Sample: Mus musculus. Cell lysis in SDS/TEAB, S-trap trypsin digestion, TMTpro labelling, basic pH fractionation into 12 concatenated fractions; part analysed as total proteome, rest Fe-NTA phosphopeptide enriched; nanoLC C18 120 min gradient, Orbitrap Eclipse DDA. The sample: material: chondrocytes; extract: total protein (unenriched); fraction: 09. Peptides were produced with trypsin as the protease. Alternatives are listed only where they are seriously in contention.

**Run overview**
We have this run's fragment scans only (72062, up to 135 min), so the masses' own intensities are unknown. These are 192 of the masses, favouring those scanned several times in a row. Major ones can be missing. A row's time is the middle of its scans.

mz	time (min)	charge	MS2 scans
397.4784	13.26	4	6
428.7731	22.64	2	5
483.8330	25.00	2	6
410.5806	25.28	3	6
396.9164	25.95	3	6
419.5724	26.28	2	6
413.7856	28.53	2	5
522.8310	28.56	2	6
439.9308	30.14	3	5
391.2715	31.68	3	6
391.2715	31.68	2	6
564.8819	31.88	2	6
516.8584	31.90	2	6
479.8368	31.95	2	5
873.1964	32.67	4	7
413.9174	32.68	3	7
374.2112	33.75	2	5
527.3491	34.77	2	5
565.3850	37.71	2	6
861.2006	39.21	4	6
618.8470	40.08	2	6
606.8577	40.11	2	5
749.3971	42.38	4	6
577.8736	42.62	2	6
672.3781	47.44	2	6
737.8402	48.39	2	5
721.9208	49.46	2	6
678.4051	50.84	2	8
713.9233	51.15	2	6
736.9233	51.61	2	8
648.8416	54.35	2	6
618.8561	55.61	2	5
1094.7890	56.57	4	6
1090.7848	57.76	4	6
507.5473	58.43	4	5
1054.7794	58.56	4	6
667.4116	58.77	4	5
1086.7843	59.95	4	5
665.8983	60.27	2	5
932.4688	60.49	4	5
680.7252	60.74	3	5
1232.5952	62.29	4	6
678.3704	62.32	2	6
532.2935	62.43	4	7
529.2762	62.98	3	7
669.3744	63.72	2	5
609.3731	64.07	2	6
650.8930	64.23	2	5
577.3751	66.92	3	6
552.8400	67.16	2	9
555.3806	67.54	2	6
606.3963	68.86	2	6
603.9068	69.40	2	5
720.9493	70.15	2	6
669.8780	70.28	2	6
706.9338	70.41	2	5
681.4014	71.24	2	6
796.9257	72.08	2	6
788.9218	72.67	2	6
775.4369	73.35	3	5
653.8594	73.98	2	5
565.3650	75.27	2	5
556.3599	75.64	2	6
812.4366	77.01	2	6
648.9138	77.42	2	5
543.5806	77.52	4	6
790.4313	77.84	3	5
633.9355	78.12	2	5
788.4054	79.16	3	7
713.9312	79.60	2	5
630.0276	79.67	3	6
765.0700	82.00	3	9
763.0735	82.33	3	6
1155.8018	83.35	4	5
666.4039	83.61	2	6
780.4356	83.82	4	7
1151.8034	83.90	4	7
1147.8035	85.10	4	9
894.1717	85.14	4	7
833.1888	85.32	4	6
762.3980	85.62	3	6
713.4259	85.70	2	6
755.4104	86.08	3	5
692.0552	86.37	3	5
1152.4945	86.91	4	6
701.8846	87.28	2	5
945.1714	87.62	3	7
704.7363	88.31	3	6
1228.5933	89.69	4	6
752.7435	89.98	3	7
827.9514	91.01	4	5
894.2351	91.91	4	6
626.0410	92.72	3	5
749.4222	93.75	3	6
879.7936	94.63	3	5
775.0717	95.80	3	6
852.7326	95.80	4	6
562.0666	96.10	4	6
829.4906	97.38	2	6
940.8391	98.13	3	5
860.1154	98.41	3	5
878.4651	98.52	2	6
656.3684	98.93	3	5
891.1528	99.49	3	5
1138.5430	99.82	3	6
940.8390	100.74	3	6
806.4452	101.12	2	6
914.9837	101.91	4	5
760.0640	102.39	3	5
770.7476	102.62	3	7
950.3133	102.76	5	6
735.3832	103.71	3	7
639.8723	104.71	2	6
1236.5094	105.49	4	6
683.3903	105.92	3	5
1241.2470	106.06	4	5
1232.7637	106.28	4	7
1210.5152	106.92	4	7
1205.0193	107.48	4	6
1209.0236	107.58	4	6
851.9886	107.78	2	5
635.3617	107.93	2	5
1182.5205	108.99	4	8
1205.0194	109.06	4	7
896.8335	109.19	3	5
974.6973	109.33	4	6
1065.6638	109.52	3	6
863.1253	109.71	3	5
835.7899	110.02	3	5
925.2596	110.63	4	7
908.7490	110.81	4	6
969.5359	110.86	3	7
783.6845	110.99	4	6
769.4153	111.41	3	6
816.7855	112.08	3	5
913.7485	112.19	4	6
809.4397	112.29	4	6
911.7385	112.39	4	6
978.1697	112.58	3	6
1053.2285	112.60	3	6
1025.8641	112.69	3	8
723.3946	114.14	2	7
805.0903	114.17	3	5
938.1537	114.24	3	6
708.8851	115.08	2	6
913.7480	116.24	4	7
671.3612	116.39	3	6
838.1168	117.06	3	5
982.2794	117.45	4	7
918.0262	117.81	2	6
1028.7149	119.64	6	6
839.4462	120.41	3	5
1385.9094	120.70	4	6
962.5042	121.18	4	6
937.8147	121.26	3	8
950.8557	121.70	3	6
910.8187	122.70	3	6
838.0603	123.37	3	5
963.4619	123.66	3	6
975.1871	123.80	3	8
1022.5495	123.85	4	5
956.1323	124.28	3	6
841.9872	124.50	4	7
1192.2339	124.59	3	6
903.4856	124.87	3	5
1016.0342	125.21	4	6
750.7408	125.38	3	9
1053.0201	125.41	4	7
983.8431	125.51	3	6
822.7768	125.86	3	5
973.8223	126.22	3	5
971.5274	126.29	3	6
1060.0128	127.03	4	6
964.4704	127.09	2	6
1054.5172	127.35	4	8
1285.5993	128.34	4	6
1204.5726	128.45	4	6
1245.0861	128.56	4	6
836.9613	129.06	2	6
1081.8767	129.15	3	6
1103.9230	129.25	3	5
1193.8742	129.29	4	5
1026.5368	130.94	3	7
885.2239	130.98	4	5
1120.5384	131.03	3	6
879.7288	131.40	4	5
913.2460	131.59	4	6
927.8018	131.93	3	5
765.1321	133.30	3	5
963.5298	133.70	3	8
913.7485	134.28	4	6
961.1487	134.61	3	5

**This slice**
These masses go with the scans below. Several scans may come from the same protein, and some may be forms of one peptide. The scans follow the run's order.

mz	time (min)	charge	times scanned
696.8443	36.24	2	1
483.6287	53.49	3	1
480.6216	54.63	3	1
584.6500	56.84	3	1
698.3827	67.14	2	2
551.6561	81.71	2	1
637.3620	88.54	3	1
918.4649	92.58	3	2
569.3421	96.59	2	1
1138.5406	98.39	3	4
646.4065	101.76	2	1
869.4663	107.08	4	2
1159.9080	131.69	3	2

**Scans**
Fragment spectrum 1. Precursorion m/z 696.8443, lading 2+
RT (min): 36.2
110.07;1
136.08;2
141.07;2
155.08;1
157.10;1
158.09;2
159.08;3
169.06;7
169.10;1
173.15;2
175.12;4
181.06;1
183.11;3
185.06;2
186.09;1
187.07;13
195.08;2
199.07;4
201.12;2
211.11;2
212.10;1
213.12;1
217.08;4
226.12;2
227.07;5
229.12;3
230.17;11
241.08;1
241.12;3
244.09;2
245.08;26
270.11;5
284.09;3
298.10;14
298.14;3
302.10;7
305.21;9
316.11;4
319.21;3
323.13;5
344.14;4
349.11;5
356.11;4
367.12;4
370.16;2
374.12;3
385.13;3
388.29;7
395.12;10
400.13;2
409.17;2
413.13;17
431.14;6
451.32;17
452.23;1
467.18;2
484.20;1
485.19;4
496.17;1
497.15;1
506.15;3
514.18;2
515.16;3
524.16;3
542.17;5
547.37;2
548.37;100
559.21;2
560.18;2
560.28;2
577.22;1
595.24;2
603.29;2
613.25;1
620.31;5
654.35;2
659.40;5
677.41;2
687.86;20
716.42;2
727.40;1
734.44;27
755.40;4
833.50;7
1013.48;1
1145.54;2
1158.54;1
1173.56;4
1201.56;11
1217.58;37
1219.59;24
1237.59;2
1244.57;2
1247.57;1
Fragment ions: y1 +K[TMTpro] at 451.32, y2 +P at 548.37, y3 +E at 677.41, y4 +G at 734.44, y5 +V at 833.50, b2 +EG at 187.07, b3 +E at 316.11, b4 +D at 431.14, b5 +E at 560.18, y3-H2O at 659.40, y4-H2O at 716.42, b2-H2O at 169.06, b3-H2O at 298.10, b4-H2O at 413.13, b5-H2O at 542.17, a2 at 159.08, internal-VG at 157.10, internal-EV-CO at 201.12, internal-EV-H2O at 211.11, internal-ED-CO at 217.08, internal-ED-H2O at 227.07, internal-EV at 229.12, internal-ED at 245.08, internal-GED-H2O at 284.09, internal-GED at 302.10, internal-DEV at 344.14, internal-EDE-H2O at 356.11, internal-EDE at 374.12, tag ion at 305.21
Plausible peptides:
* EGEDEVGEPK[TMTpro] | high

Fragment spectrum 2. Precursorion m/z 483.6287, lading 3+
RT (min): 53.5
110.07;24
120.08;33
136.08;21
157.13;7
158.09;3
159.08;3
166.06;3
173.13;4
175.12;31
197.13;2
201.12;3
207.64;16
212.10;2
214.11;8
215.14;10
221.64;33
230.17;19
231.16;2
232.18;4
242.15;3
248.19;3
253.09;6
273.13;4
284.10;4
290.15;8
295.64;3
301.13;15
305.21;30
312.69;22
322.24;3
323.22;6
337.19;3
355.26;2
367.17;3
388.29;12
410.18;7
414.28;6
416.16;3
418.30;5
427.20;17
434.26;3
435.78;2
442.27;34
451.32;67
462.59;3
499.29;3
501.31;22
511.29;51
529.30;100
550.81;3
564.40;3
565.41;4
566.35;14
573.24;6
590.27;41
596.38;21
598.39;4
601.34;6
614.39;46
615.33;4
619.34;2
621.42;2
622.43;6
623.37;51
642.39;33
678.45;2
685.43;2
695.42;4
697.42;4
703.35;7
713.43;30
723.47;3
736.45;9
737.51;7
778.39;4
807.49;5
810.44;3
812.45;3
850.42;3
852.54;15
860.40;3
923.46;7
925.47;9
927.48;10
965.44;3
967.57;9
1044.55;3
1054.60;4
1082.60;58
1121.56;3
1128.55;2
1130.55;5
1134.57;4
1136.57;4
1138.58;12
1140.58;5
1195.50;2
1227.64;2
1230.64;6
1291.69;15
Fragment ions: y1 +K[TMTpro] at 451.32, y2 +D at 566.35, y3 +G at 623.37, y4 +I at 736.45, y5 +A at 807.49, b1 +[TMTpro]-H at 442.27, b1^2 at 221.64, b2 +S at 529.30, b3 +L at 642.39, b4 +A at 713.43, b2-H2O at 511.29, b3-H2O^2 at 312.69, b4-H2O at 695.42, a1 at 414.28, a2 at 501.31, a3 at 614.39, a4 at 685.43, internal-SL-CO at 173.13, internal-SL at 201.12, imm. H at 110.07, tag ion at 305.21
Plausible peptides:
* [TMTpro]-HSLAIGDK[TMTpro] | high

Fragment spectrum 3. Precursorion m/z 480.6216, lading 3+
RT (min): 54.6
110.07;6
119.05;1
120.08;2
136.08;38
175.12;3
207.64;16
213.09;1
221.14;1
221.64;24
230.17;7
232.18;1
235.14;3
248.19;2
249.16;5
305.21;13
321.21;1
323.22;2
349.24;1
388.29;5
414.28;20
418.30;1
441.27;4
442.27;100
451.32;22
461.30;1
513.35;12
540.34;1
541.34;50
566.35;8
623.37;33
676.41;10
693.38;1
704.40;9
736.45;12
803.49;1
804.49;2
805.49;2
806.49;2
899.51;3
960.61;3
Fragment ions: y1 +K[TMTpro] at 451.32, y2 +D at 566.35, y3 +G at 623.37, y4 +L at 736.45, y5 +Y at 899.51, b1 +[TMTpro]-H at 442.27, b1^2 at 221.64, b2 +V at 541.34, b3 +Y at 704.40, a1 at 414.28, a2 at 513.35, a3 at 676.41, imm. H at 110.07, imm. Y at 136.08, tag ion at 305.21
Plausible peptides:
* [TMTpro]-HVYLGDK[TMTpro] | high

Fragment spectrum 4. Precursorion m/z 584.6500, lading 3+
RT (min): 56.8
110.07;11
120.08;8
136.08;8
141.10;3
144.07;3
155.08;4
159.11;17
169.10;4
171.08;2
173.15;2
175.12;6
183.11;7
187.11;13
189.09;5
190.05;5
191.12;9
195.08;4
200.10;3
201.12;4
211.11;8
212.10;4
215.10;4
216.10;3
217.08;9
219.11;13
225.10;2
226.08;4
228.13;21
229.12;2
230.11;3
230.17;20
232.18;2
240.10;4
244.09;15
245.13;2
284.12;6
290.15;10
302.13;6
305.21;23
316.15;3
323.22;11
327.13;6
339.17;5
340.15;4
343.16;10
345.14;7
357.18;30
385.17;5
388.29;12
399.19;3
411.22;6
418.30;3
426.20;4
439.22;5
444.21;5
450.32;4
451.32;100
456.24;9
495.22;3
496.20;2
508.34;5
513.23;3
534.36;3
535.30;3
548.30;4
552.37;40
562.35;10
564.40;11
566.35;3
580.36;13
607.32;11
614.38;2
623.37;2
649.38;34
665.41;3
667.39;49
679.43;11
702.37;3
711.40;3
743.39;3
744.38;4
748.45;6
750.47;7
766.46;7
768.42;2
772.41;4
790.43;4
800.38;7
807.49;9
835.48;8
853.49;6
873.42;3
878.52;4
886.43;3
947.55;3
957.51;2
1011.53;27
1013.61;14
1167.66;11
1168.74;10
Fragment ions: y1 +K[TMTpro] at 451.32, y2 +T at 552.37, y3 +D at 667.39, y4 +V at 766.46, y5 +S at 853.49, b2 +IN at 228.13, b3 +E at 357.18, b4 +V at 456.24, b7 +QTD at 800.38, y2-H2O at 534.36, y3-H2O at 649.38, y4-H2O at 748.45, y5-H2O at 835.48, b2-NH3 at 211.11, b3-H2O at 339.17, b3-NH3 at 340.15, b4-NH3 at 439.22, internal-DVS-H2O at 284.12, internal-DVS at 302.13, internal-TDV at 316.15, internal-QTD-H2O at 327.13, internal-NEV at 343.16, internal-QTD at 345.14, internal-VQTD at 444.21, tag ion at 305.21
Plausible peptides:
* INEVQTDVSVDTK[TMTpro] | high

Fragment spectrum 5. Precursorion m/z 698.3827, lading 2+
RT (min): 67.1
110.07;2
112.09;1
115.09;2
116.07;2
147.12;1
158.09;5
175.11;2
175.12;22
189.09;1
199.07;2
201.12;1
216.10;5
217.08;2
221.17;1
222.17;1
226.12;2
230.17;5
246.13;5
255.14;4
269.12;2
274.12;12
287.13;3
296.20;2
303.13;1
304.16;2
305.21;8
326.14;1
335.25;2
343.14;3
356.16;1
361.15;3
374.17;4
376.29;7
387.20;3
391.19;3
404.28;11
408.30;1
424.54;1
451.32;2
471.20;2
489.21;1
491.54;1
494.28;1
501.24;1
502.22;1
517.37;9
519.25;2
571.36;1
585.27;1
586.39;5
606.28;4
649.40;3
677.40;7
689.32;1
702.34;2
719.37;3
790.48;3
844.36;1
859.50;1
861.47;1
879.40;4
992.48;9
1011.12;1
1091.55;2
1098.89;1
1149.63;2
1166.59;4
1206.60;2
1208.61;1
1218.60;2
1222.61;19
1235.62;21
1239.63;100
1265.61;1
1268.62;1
Fragment ions: y1 +R at 175.12, y2 +E at 304.16, y3 +S at 391.19, y4 +Q at 519.25, y5 +S at 606.28, y6 +L at 719.37, y7 +C[Carbamidomethyl] at 879.40, y8 +L at 992.48, b1 +[TMTpro]-V at 404.28, b2 +L at 517.37, b3 +C[Carbamidomethyl] at 677.40, b4 +L at 790.48, y1-NH3 at 158.09, y2-NH3 at 287.13, y3-NH3 at 374.17, y4-H2O at 501.24, y4-NH3 at 502.22, y6-NH3 at 702.34, b5-H2O at 859.50, a1 at 376.29, a3 at 649.40, internal-SQS at 303.13, internal-C[Carbamidomethyl]LS-H2O at 343.14, internal-C[Carbamidomethyl]LS at 361.15, internal-LC[Carbamidomethyl]L at 387.20, internal-C[Carbamidomethyl]LSQ at 489.21, imm. R-NH3 at 112.09, tag ion at 305.21
Plausible peptides:
* [TMTpro]-VLC[Carbamidomethyl]LSQSER | high

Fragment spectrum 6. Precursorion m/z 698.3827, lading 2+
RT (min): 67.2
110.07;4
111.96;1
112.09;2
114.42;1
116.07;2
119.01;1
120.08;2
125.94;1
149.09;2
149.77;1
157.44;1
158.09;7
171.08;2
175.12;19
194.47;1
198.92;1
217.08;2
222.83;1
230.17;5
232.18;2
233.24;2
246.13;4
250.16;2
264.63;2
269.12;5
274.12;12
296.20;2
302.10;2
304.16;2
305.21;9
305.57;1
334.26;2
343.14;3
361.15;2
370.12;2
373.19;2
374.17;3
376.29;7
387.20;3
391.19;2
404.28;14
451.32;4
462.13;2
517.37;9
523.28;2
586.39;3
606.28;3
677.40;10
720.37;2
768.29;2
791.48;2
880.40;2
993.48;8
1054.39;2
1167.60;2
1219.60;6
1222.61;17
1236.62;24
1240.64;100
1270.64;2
Same precursor as scan 5 and at about the same time. The peaks in common include scan 5's b1, b2, b3, y1, y2, y3 and y5.
Fragment ions: y1 +R at 175.12, y2 +E at 304.16, y3 +S at 391.19, y5 +SQ at 606.28, b1 +[TMTpro]-V at 404.28, b2 +L at 517.37, b3 +C[Carbamidomethyl] at 677.40, y1-NH3 at 158.09, y3-NH3 at 374.17, a1 at 376.29, internal-C[Carbamidomethyl]LS-H2O at 343.14, internal-C[Carbamidomethyl]LS at 361.15, internal-LC[Carbamidomethyl]L at 387.20, imm. R-NH3 at 112.09, tag ion at 305.21
Plausible peptides:
* [TMTpro]-VLC[Carbamidomethyl]LSQSER | high

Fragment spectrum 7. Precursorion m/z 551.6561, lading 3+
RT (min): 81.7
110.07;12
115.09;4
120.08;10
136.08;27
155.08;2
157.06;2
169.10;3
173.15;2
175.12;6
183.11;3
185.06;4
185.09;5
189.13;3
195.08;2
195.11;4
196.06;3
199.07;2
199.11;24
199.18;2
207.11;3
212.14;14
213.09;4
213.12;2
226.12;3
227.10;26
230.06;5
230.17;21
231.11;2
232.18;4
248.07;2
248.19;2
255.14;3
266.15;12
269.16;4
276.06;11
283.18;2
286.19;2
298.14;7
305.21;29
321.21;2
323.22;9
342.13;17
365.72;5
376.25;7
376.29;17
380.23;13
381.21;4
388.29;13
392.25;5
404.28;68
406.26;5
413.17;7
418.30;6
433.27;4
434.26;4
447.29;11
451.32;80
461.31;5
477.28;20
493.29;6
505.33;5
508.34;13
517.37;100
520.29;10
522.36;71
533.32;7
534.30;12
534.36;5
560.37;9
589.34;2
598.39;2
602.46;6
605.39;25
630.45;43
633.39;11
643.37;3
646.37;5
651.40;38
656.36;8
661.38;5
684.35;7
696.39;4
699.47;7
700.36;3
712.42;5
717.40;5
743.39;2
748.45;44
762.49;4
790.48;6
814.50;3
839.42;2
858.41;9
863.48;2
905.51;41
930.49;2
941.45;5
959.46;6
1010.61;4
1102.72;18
Fragment ions: y1 +K[TMTpro] at 451.32, y2 +A at 522.36, y3 +E at 651.40, y4 +P at 748.45, y5 +D at 863.48, b1 +[TMTpro]-V at 404.28, b2 +L at 517.37, b3 +L at 630.45, b4 +C[Carbamidomethyl] at 790.48, b5 +D at 905.51, y2-NH3 at 505.33, y3-H2O at 633.39, y4-H2O^2 at 365.72, a1 at 376.29, a3 at 602.46, a4 at 762.49, internal-DP-CO at 185.09, internal-PE-CO at 199.11, internal-DP at 213.09, internal-PE at 227.10, internal-C[Carbamidomethyl]D-CO at 248.07, internal-C[Carbamidomethyl]D at 276.06, internal-PEA at 298.14, internal-DPE at 342.13, internal-DPEA at 413.17, tag ion at 305.21
Plausible peptides:
* [TMTpro]-VLLC[Carbamidomethyl]DPEAK[TMTpro] | high

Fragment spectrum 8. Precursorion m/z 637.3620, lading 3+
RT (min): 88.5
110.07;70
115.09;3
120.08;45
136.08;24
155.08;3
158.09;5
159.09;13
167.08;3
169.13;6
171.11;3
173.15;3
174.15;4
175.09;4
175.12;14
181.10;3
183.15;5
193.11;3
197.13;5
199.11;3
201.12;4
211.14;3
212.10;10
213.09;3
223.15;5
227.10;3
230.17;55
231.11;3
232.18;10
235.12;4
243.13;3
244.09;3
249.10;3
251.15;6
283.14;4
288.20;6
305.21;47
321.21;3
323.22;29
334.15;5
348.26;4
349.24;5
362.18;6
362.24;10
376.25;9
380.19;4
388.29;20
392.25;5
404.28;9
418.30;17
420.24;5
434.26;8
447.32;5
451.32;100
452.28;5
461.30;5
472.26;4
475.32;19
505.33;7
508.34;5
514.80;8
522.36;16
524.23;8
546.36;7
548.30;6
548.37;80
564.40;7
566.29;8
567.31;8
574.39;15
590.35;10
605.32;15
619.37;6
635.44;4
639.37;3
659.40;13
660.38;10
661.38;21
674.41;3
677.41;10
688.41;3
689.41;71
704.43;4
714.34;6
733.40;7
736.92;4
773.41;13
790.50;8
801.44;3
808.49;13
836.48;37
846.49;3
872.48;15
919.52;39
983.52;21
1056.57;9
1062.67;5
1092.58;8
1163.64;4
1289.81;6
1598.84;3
Fragment ions: y1 +K[TMTpro] at 451.32, y2 +P at 548.37, y3 +E at 677.41, y4 +L at 790.50, b1 +[TMTpro]-G at 362.24, b2 +L at 475.32, b3 +V at 574.39, b4 +D at 689.41, b5 +F at 836.48, b6 +M[Oxidation] at 983.52, y3-H2O at 659.40, y3-NH3 at 660.38, y6-H2O at 1056.57, b6-CH4SO at 919.52, a2 at 447.32, a5 at 808.49, internal-EP-CO at 199.11, internal-HL-CO at 223.15, internal-EP at 227.10, internal-LE at 243.13, internal-HL at 251.15, internal-HLE-H2O at 362.18, internal-HLE at 380.19, imm. H at 110.07, imm. F at 120.08, tag ion at 305.21
Plausible peptides:
* [TMTpro]-GLVDFM[Oxidation]HLEPK[TMTpro] | high

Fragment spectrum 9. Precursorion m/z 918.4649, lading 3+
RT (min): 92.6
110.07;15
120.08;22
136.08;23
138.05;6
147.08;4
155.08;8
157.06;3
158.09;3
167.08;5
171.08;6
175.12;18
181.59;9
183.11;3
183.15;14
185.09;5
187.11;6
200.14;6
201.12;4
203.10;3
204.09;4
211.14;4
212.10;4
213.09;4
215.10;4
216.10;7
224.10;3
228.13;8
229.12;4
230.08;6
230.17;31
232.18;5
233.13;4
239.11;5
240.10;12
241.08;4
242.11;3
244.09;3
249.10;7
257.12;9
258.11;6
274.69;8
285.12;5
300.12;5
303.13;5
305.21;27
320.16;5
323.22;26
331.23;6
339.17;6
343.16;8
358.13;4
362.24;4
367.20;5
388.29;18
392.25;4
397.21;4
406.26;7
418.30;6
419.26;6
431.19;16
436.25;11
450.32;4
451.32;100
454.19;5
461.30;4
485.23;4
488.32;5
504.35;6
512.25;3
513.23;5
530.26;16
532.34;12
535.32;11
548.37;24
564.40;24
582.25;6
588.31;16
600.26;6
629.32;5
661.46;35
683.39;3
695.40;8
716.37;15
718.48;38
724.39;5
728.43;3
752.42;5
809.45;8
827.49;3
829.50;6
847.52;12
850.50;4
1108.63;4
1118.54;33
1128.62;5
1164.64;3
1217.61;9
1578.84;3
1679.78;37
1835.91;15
Fragment ions: y1 +K[TMTpro] at 451.32, y2 +I at 564.40, y3 +P at 661.46, y3^2 at 331.23, y4 +G at 718.48, y5 +E at 847.52, y8 +STE at 1164.64, b3 +SSQ at 303.13, b4 +Q at 431.19, b5 +V at 530.26, b6 +V at 629.32, y5-H2O at 829.50, y19-NH3^2 at 1217.61, b2-H2O at 157.06, b3-H2O at 285.12, b5-H2O at 512.25, b5-NH3 at 513.23, a2 at 147.08, internal-DNL at 343.16, internal-QDN at 358.13, internal-EGPI at 397.21, imm. F at 120.08, tag ion at 305.21
Plausible peptides:
* SSQQVVEQDNLFDVSTEEGPIK[TMTpro] | fairly high

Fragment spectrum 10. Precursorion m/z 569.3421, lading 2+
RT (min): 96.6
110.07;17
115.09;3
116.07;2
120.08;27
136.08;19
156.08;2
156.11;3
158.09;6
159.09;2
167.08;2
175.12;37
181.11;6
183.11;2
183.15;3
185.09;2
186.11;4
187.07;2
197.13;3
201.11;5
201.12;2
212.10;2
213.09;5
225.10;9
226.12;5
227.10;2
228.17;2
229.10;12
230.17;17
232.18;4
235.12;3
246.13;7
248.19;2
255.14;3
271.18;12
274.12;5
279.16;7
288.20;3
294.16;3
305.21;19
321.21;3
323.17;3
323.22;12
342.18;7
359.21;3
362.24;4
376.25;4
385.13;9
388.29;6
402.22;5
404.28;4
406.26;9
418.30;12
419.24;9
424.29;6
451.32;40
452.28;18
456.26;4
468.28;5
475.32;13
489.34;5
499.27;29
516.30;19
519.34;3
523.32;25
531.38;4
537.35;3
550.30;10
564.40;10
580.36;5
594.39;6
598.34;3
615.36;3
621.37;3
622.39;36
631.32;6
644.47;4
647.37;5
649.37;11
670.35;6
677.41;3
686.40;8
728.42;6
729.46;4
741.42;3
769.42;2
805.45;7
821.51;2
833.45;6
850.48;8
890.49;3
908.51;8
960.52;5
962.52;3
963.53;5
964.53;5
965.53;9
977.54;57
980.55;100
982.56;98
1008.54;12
Fragment ions: y1 +R at 175.12, y2 +L at 288.20, y3 +M at 419.24, y4 +P at 516.30, y5 +V at 615.36, y6 +A at 686.40, b1 +[TMTpro]-F at 452.28, b2 +A at 523.32, b3 +V at 622.39, b5 +PM at 850.48, y1-NH3 at 158.09, y2-NH3 at 271.18, y3-NH3 at 402.22, y4-NH3 at 499.27, y5-NH3 at 598.34, a1 at 424.29, a3 at 594.39, internal-PML at 342.18, imm. F at 120.08, tag ion at 305.21
Plausible peptides:
* [TMTpro]-FAVPMLR | high

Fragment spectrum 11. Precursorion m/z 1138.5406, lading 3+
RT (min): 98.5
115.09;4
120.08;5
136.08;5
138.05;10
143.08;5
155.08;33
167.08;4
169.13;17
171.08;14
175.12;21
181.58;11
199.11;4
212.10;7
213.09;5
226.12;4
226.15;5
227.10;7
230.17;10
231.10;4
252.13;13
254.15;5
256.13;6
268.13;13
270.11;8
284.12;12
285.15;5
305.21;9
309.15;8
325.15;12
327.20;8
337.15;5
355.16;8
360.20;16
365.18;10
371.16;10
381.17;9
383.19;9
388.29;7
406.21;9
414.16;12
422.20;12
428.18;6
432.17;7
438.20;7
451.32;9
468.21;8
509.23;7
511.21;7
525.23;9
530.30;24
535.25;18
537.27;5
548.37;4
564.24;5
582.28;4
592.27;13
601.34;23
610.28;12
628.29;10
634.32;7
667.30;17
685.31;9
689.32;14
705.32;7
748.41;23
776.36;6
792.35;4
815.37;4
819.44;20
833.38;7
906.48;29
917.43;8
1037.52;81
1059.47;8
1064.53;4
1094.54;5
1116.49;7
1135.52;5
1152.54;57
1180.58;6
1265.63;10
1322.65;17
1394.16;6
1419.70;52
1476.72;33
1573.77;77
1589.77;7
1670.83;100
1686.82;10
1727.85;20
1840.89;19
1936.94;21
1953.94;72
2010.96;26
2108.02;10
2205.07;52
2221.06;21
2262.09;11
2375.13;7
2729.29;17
Fragment ions: none
Plausible peptides: none found

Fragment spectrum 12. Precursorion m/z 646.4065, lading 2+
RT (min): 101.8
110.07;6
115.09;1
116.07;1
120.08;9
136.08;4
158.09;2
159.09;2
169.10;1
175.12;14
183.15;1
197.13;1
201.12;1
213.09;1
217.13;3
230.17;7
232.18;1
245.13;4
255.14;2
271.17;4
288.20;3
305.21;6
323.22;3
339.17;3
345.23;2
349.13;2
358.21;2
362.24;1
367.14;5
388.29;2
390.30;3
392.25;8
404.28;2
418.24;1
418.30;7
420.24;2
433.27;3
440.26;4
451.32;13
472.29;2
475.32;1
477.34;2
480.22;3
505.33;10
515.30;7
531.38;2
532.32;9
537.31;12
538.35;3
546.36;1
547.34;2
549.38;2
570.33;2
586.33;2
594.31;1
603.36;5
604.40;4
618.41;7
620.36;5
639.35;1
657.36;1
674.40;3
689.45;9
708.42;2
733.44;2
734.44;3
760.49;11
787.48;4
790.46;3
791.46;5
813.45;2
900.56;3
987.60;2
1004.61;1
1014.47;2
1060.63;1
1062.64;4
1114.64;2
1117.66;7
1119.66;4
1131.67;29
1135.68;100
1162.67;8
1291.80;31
Fragment ions: y1 +R at 175.12, y2 +L at 288.20, y4 +PF at 532.32, y5 +A at 603.36, y6 +A at 674.40, y7 +I at 787.48, y8 +I at 900.56, b1 +[TMTpro]-S at 392.25, b2 +I at 505.33, b3 +I at 618.41, b4 +A at 689.45, b5 +A at 760.49, b7 +PF at 1004.61, y1-NH3 at 158.09, y2-NH3 at 271.17, y3-NH3 at 418.24, y4-NH3 at 515.30, y5-NH3 at 586.33, a2 at 477.34, parent at 1291.80, internal-PFL at 358.21, imm. F at 120.08, tag ion at 305.21
Plausible peptides:
* [TMTpro]-SIIAAPFLR | high

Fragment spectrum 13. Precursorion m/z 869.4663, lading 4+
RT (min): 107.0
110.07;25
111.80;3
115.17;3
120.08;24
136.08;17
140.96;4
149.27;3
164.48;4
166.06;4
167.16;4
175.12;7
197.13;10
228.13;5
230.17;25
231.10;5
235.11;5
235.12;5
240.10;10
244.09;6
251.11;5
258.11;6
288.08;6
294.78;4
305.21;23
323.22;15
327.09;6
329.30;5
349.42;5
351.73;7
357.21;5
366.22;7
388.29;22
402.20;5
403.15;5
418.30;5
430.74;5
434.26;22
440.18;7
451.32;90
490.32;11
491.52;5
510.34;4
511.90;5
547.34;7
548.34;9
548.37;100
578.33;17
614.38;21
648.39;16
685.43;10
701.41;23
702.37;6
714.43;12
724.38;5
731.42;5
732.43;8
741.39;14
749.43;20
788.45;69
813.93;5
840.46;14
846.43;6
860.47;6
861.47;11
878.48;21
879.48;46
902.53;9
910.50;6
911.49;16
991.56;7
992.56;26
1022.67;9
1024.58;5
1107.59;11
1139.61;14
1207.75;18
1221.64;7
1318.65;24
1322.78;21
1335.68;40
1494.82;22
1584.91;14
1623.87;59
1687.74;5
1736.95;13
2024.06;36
Fragment ions: y1 +K[TMTpro] at 451.32, y2 +P at 548.37, y3 +H at 685.43, b3^2 +[TMTpro]-K[TMTpro]IE at 490.32, b5 +ID at 1207.75, b6 +N[Deamidated] at 1322.78, b8 +GD at 1494.82, b9 +E at 1623.87, b10 +L at 1736.95, b13 +TAD at 2024.06, b10-NH3^2 at 860.47, b11-H2O^2 at 910.50, internal-DN[Deamidated]G at 288.08, imm. H at 110.07, imm. F at 120.08, imm. Y at 136.08, tag ion at 305.21
Plausible peptides:
* [TMTpro]-K[TMTpro]IEIDN[Deamidated]GDELTADFLYDEVHPK[TMTpro] | fairly high

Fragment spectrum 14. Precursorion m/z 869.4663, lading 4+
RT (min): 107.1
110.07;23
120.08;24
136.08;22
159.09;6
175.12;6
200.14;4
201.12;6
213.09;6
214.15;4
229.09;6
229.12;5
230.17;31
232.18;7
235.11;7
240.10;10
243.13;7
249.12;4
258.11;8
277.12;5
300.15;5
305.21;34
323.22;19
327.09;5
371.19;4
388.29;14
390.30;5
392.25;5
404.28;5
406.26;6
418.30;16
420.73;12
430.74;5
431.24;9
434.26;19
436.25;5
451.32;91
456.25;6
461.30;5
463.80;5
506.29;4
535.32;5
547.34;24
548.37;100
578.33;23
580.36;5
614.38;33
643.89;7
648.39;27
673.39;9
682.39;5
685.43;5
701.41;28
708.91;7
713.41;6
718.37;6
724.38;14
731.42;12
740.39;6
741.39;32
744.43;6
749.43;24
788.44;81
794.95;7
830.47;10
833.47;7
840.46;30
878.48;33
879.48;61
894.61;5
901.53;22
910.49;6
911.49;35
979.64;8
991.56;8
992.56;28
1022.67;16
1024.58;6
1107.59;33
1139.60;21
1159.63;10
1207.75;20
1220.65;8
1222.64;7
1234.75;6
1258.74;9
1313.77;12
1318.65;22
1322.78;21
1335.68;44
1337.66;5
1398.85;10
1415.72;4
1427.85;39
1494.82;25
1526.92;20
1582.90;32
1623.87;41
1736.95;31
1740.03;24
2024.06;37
The same precursor as scan 13 and at about the same time. The peaks in common include that scan's b6, b8, b9, b10, b13, y1, y2 and y3.
Fragment ions: y1 +K[TMTpro] at 451.32, y2 +P at 548.37, y3 +H at 685.43, y16^3 at 718.37, b3 +[TMTpro]-K[TMTpro]IE at 979.64, b5 +ID at 1207.75, b6 +N[Deamidated] at 1322.78, b8 +GD at 1494.82, b9 +E at 1623.87, b10 +L at 1736.95, b13 +TAD at 2024.06, b11-H2O^2 at 910.49, b18-NH3^2 at 1337.66, imm. H at 110.07, imm. F at 120.08, imm. Y at 136.08, tag ion at 305.21
Plausible peptides:
* [TMTpro]-K[TMTpro]IEIDN[Deamidated]GDELTADFLYDEVHPK[TMTpro] | fairly high

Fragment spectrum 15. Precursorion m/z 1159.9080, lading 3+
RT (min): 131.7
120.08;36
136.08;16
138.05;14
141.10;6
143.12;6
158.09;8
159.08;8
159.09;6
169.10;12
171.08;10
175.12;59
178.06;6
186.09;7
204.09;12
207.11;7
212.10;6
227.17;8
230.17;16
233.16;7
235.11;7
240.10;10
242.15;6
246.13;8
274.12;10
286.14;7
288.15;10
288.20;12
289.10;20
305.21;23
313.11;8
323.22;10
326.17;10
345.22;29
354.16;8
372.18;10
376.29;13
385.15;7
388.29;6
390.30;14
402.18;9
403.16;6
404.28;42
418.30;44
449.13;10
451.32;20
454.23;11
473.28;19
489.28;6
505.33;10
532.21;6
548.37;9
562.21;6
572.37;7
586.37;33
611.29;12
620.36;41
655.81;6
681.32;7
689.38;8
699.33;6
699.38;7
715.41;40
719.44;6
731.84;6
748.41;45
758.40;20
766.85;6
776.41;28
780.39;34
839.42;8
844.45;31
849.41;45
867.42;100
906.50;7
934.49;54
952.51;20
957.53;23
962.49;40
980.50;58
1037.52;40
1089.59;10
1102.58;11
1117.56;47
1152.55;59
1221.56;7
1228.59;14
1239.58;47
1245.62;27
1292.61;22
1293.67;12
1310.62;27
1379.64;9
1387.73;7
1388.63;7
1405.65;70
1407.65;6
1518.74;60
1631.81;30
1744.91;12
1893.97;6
Fragment ions: y1 +R at 175.12, y2 +I at 288.20, y3 +G at 345.22, y4 +Q at 473.28, y5 +L at 586.37, y6 +E at 715.41, y7 +E at 844.45, y8 +L at 957.53, y9 +C[Carbamidomethyl] at 1117.56, y10 +Q at 1245.62, y11 +C[Carbamidomethyl] at 1405.65, y12 +L at 1518.74, y13 +L at 1631.81, y14 +L at 1744.91, b1 +[TMTpro]-L at 418.30, b2 +S at 505.33, b3 +D at 620.36, b4 +C[Carbamidomethyl] at 780.39, b5 +S at 867.42, b6 +L at 980.50, b7 +G at 1037.52, b8 +D at 1152.55, b9 +S at 1239.58, b10 +A at 1310.62, y1-NH3 at 158.09, y10-NH3 at 1228.59, y11-NH3 at 1388.63, b5-H2O at 849.41, b6-H2O at 962.49, b9-H2O at 1221.56, b10-H2O at 1292.61, b11-H2O at 1379.64, a1 at 390.30, a5 at 839.42, a6 at 952.51, internal-SA at 159.08, internal-QG at 186.09, internal-SF-CO at 207.11, internal-LL at 227.17, internal-SF at 235.11, internal-LQ at 242.15, internal-LC[Carbamidomethyl]-CO at 246.13, internal-LC[Carbamidomethyl] at 274.12, internal-LGD at 286.14, internal-C[Carbamidomethyl]Q at 289.10, internal-LEE at 372.18, internal-C[Carbamidomethyl]LE-H2O at 385.15, internal-LC[Carbamidomethyl]Q at 402.18, internal-C[Carbamidomethyl]LE at 403.16, internal-C[Carbamidomethyl]QC[Carbamidomethyl] at 449.13, internal-C[Carbamidomethyl]LEE at 532.21, internal-LC[Carbamidomethyl]QC[Carbamidomethyl] at 562.21, imm. F at 120.08, tag ion at 305.21
Plausible peptides:
* [TMTpro]-LSDC[Carbamidomethyl]SLGDSASTSFLLLC[Carbamidomethyl]QC[Carbamidomethyl]LEELQGIR via the M+1 peak | high

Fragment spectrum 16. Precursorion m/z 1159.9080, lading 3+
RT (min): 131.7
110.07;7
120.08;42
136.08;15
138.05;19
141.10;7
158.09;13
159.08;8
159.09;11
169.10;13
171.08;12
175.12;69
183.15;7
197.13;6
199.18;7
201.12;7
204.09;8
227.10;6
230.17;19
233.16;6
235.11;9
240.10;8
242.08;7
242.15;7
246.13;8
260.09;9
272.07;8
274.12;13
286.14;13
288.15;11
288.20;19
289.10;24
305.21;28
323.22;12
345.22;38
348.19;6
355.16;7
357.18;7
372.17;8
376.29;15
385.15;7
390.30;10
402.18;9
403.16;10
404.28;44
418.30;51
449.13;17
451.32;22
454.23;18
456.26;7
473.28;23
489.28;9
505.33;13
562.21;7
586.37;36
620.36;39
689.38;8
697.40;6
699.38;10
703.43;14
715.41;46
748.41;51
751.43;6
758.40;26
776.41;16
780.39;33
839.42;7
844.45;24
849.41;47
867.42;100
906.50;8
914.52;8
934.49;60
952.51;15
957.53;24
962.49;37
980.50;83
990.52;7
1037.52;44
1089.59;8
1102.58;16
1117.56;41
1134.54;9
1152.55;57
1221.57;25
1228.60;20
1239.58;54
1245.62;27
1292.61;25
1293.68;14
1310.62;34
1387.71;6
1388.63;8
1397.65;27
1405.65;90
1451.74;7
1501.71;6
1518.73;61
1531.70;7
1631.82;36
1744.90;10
Fragment ions: y1 +R at 175.12, y2 +I at 288.20, y3 +G at 345.22, y4 +Q at 473.28, y5 +L at 586.37, y6 +E at 715.41, y7 +E at 844.45, y8 +L at 957.53, y9 +C[Carbamidomethyl] at 1117.56, y10 +Q at 1245.62, y11 +C[Carbamidomethyl] at 1405.65, y12 +L at 1518.73, y13 +L at 1631.82, y14 +L at 1744.90, b1 +[TMTpro]-L at 418.30, b2 +S at 505.33, b3 +D at 620.36, b4 +C[Carbamidomethyl] at 780.39, b5 +S at 867.42, b6 +L at 980.50, b7 +G at 1037.52, b8 +D at 1152.55, b9 +S at 1239.58, b10 +A at 1310.62, b11 +S at 1397.65, y1-NH3 at 158.09, y4-NH3 at 456.26, y6-H2O at 697.40, y10-NH3 at 1228.60, y11-NH3 at 1388.63, y12-NH3 at 1501.71, b5-H2O at 849.41, b6-H2O at 962.49, b8-H2O at 1134.54, b9-H2O at 1221.57, b10-H2O at 1292.61, a1 at 390.30, a5 at 839.42, a6 at 952.51, internal-SA at 159.08, internal-SL at 201.12, internal-SF at 235.11, internal-LQ at 242.15, internal-LC[Carbamidomethyl]-CO at 246.13, internal-LC[Carbamidomethyl] at 274.12, internal-LGD at 286.14, internal-C[Carbamidomethyl]Q at 289.10, internal-SFL at 348.19, internal-LEE at 372.17, internal-C[Carbamidomethyl]LE-H2O at 385.15, internal-LC[Carbamidomethyl]Q at 402.18, internal-C[Carbamidomethyl]LE at 403.16, internal-C[Carbamidomethyl]QC[Carbamidomethyl] at 449.13, internal-LC[Carbamidomethyl]QC[Carbamidomethyl] at 562.21, imm. F at 120.08, tag ion at 305.21
Plausible peptides:
* [TMTpro]-LSDC[Carbamidomethyl]SLGDSASTSFLLLC[Carbamidomethyl]QC[Carbamidomethyl]LEELQGIR via the M+1 peak | high

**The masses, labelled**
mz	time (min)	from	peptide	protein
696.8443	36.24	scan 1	EGEDEVGEPK[TMTpro]	Pdcd11
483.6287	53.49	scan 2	[TMTpro]-HSLAIGDK[TMTpro]	Pdcd11
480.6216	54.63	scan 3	[TMTpro]-HVYLGDK[TMTpro]	Itga5
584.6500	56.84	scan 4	INEVQTDVSVDTK[TMTpro]	Twf1
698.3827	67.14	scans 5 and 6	[TMTpro]-VLC[Carbamidomethyl]LSQSER	Pdcd11
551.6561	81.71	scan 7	[TMTpro]-VLLC[Carbamidomethyl]DPEAK[TMTpro]	Pdcd11
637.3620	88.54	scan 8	[TMTpro]-GLVDFM[Oxidation]HLEPK[TMTpro]	Pdcd11
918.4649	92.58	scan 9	SSQQVVEQDNLFDVSTEEGPIK[TMTpro]	Pdcd11
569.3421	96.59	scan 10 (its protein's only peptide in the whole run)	[TMTpro]-FAVPMLR	Chst12 (rests on one peptide)
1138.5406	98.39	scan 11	unknown	-
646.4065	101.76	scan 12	[TMTpro]-SIIAAPFLR	Pdcd11
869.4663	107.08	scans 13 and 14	[TMTpro]-K[TMTpro]IEIDN[Deamidated]GDELTADFLYDEVHPK[TMTpro]	Twf1
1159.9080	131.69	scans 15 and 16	[TMTpro]-LSDC[Carbamidomethyl]SLGDSASTSFLLLC[Carbamidomethyl]QC[Carbamidomethyl]LEELQGIR via the M+1 peak	Pdcd11

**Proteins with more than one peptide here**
- Scans 1, 2, 5, 6, 7, 8, 9, 12, 15 and 16: 8 peptides of Protein RRP5 homolog (Pdcd11, Q6NS46). These scans cover residues 22-43, 306-316, 438-446, 507-515, 692-700, 799-826, 1042-1049 and 1498-1507 of its 1862 residues.
- Scans 4, 13 and 14: 2 peptides of Twinfilin-1 (Twf1, Q91YR1). These scans cover residues 159-171 and 294-315 of its 350 residues.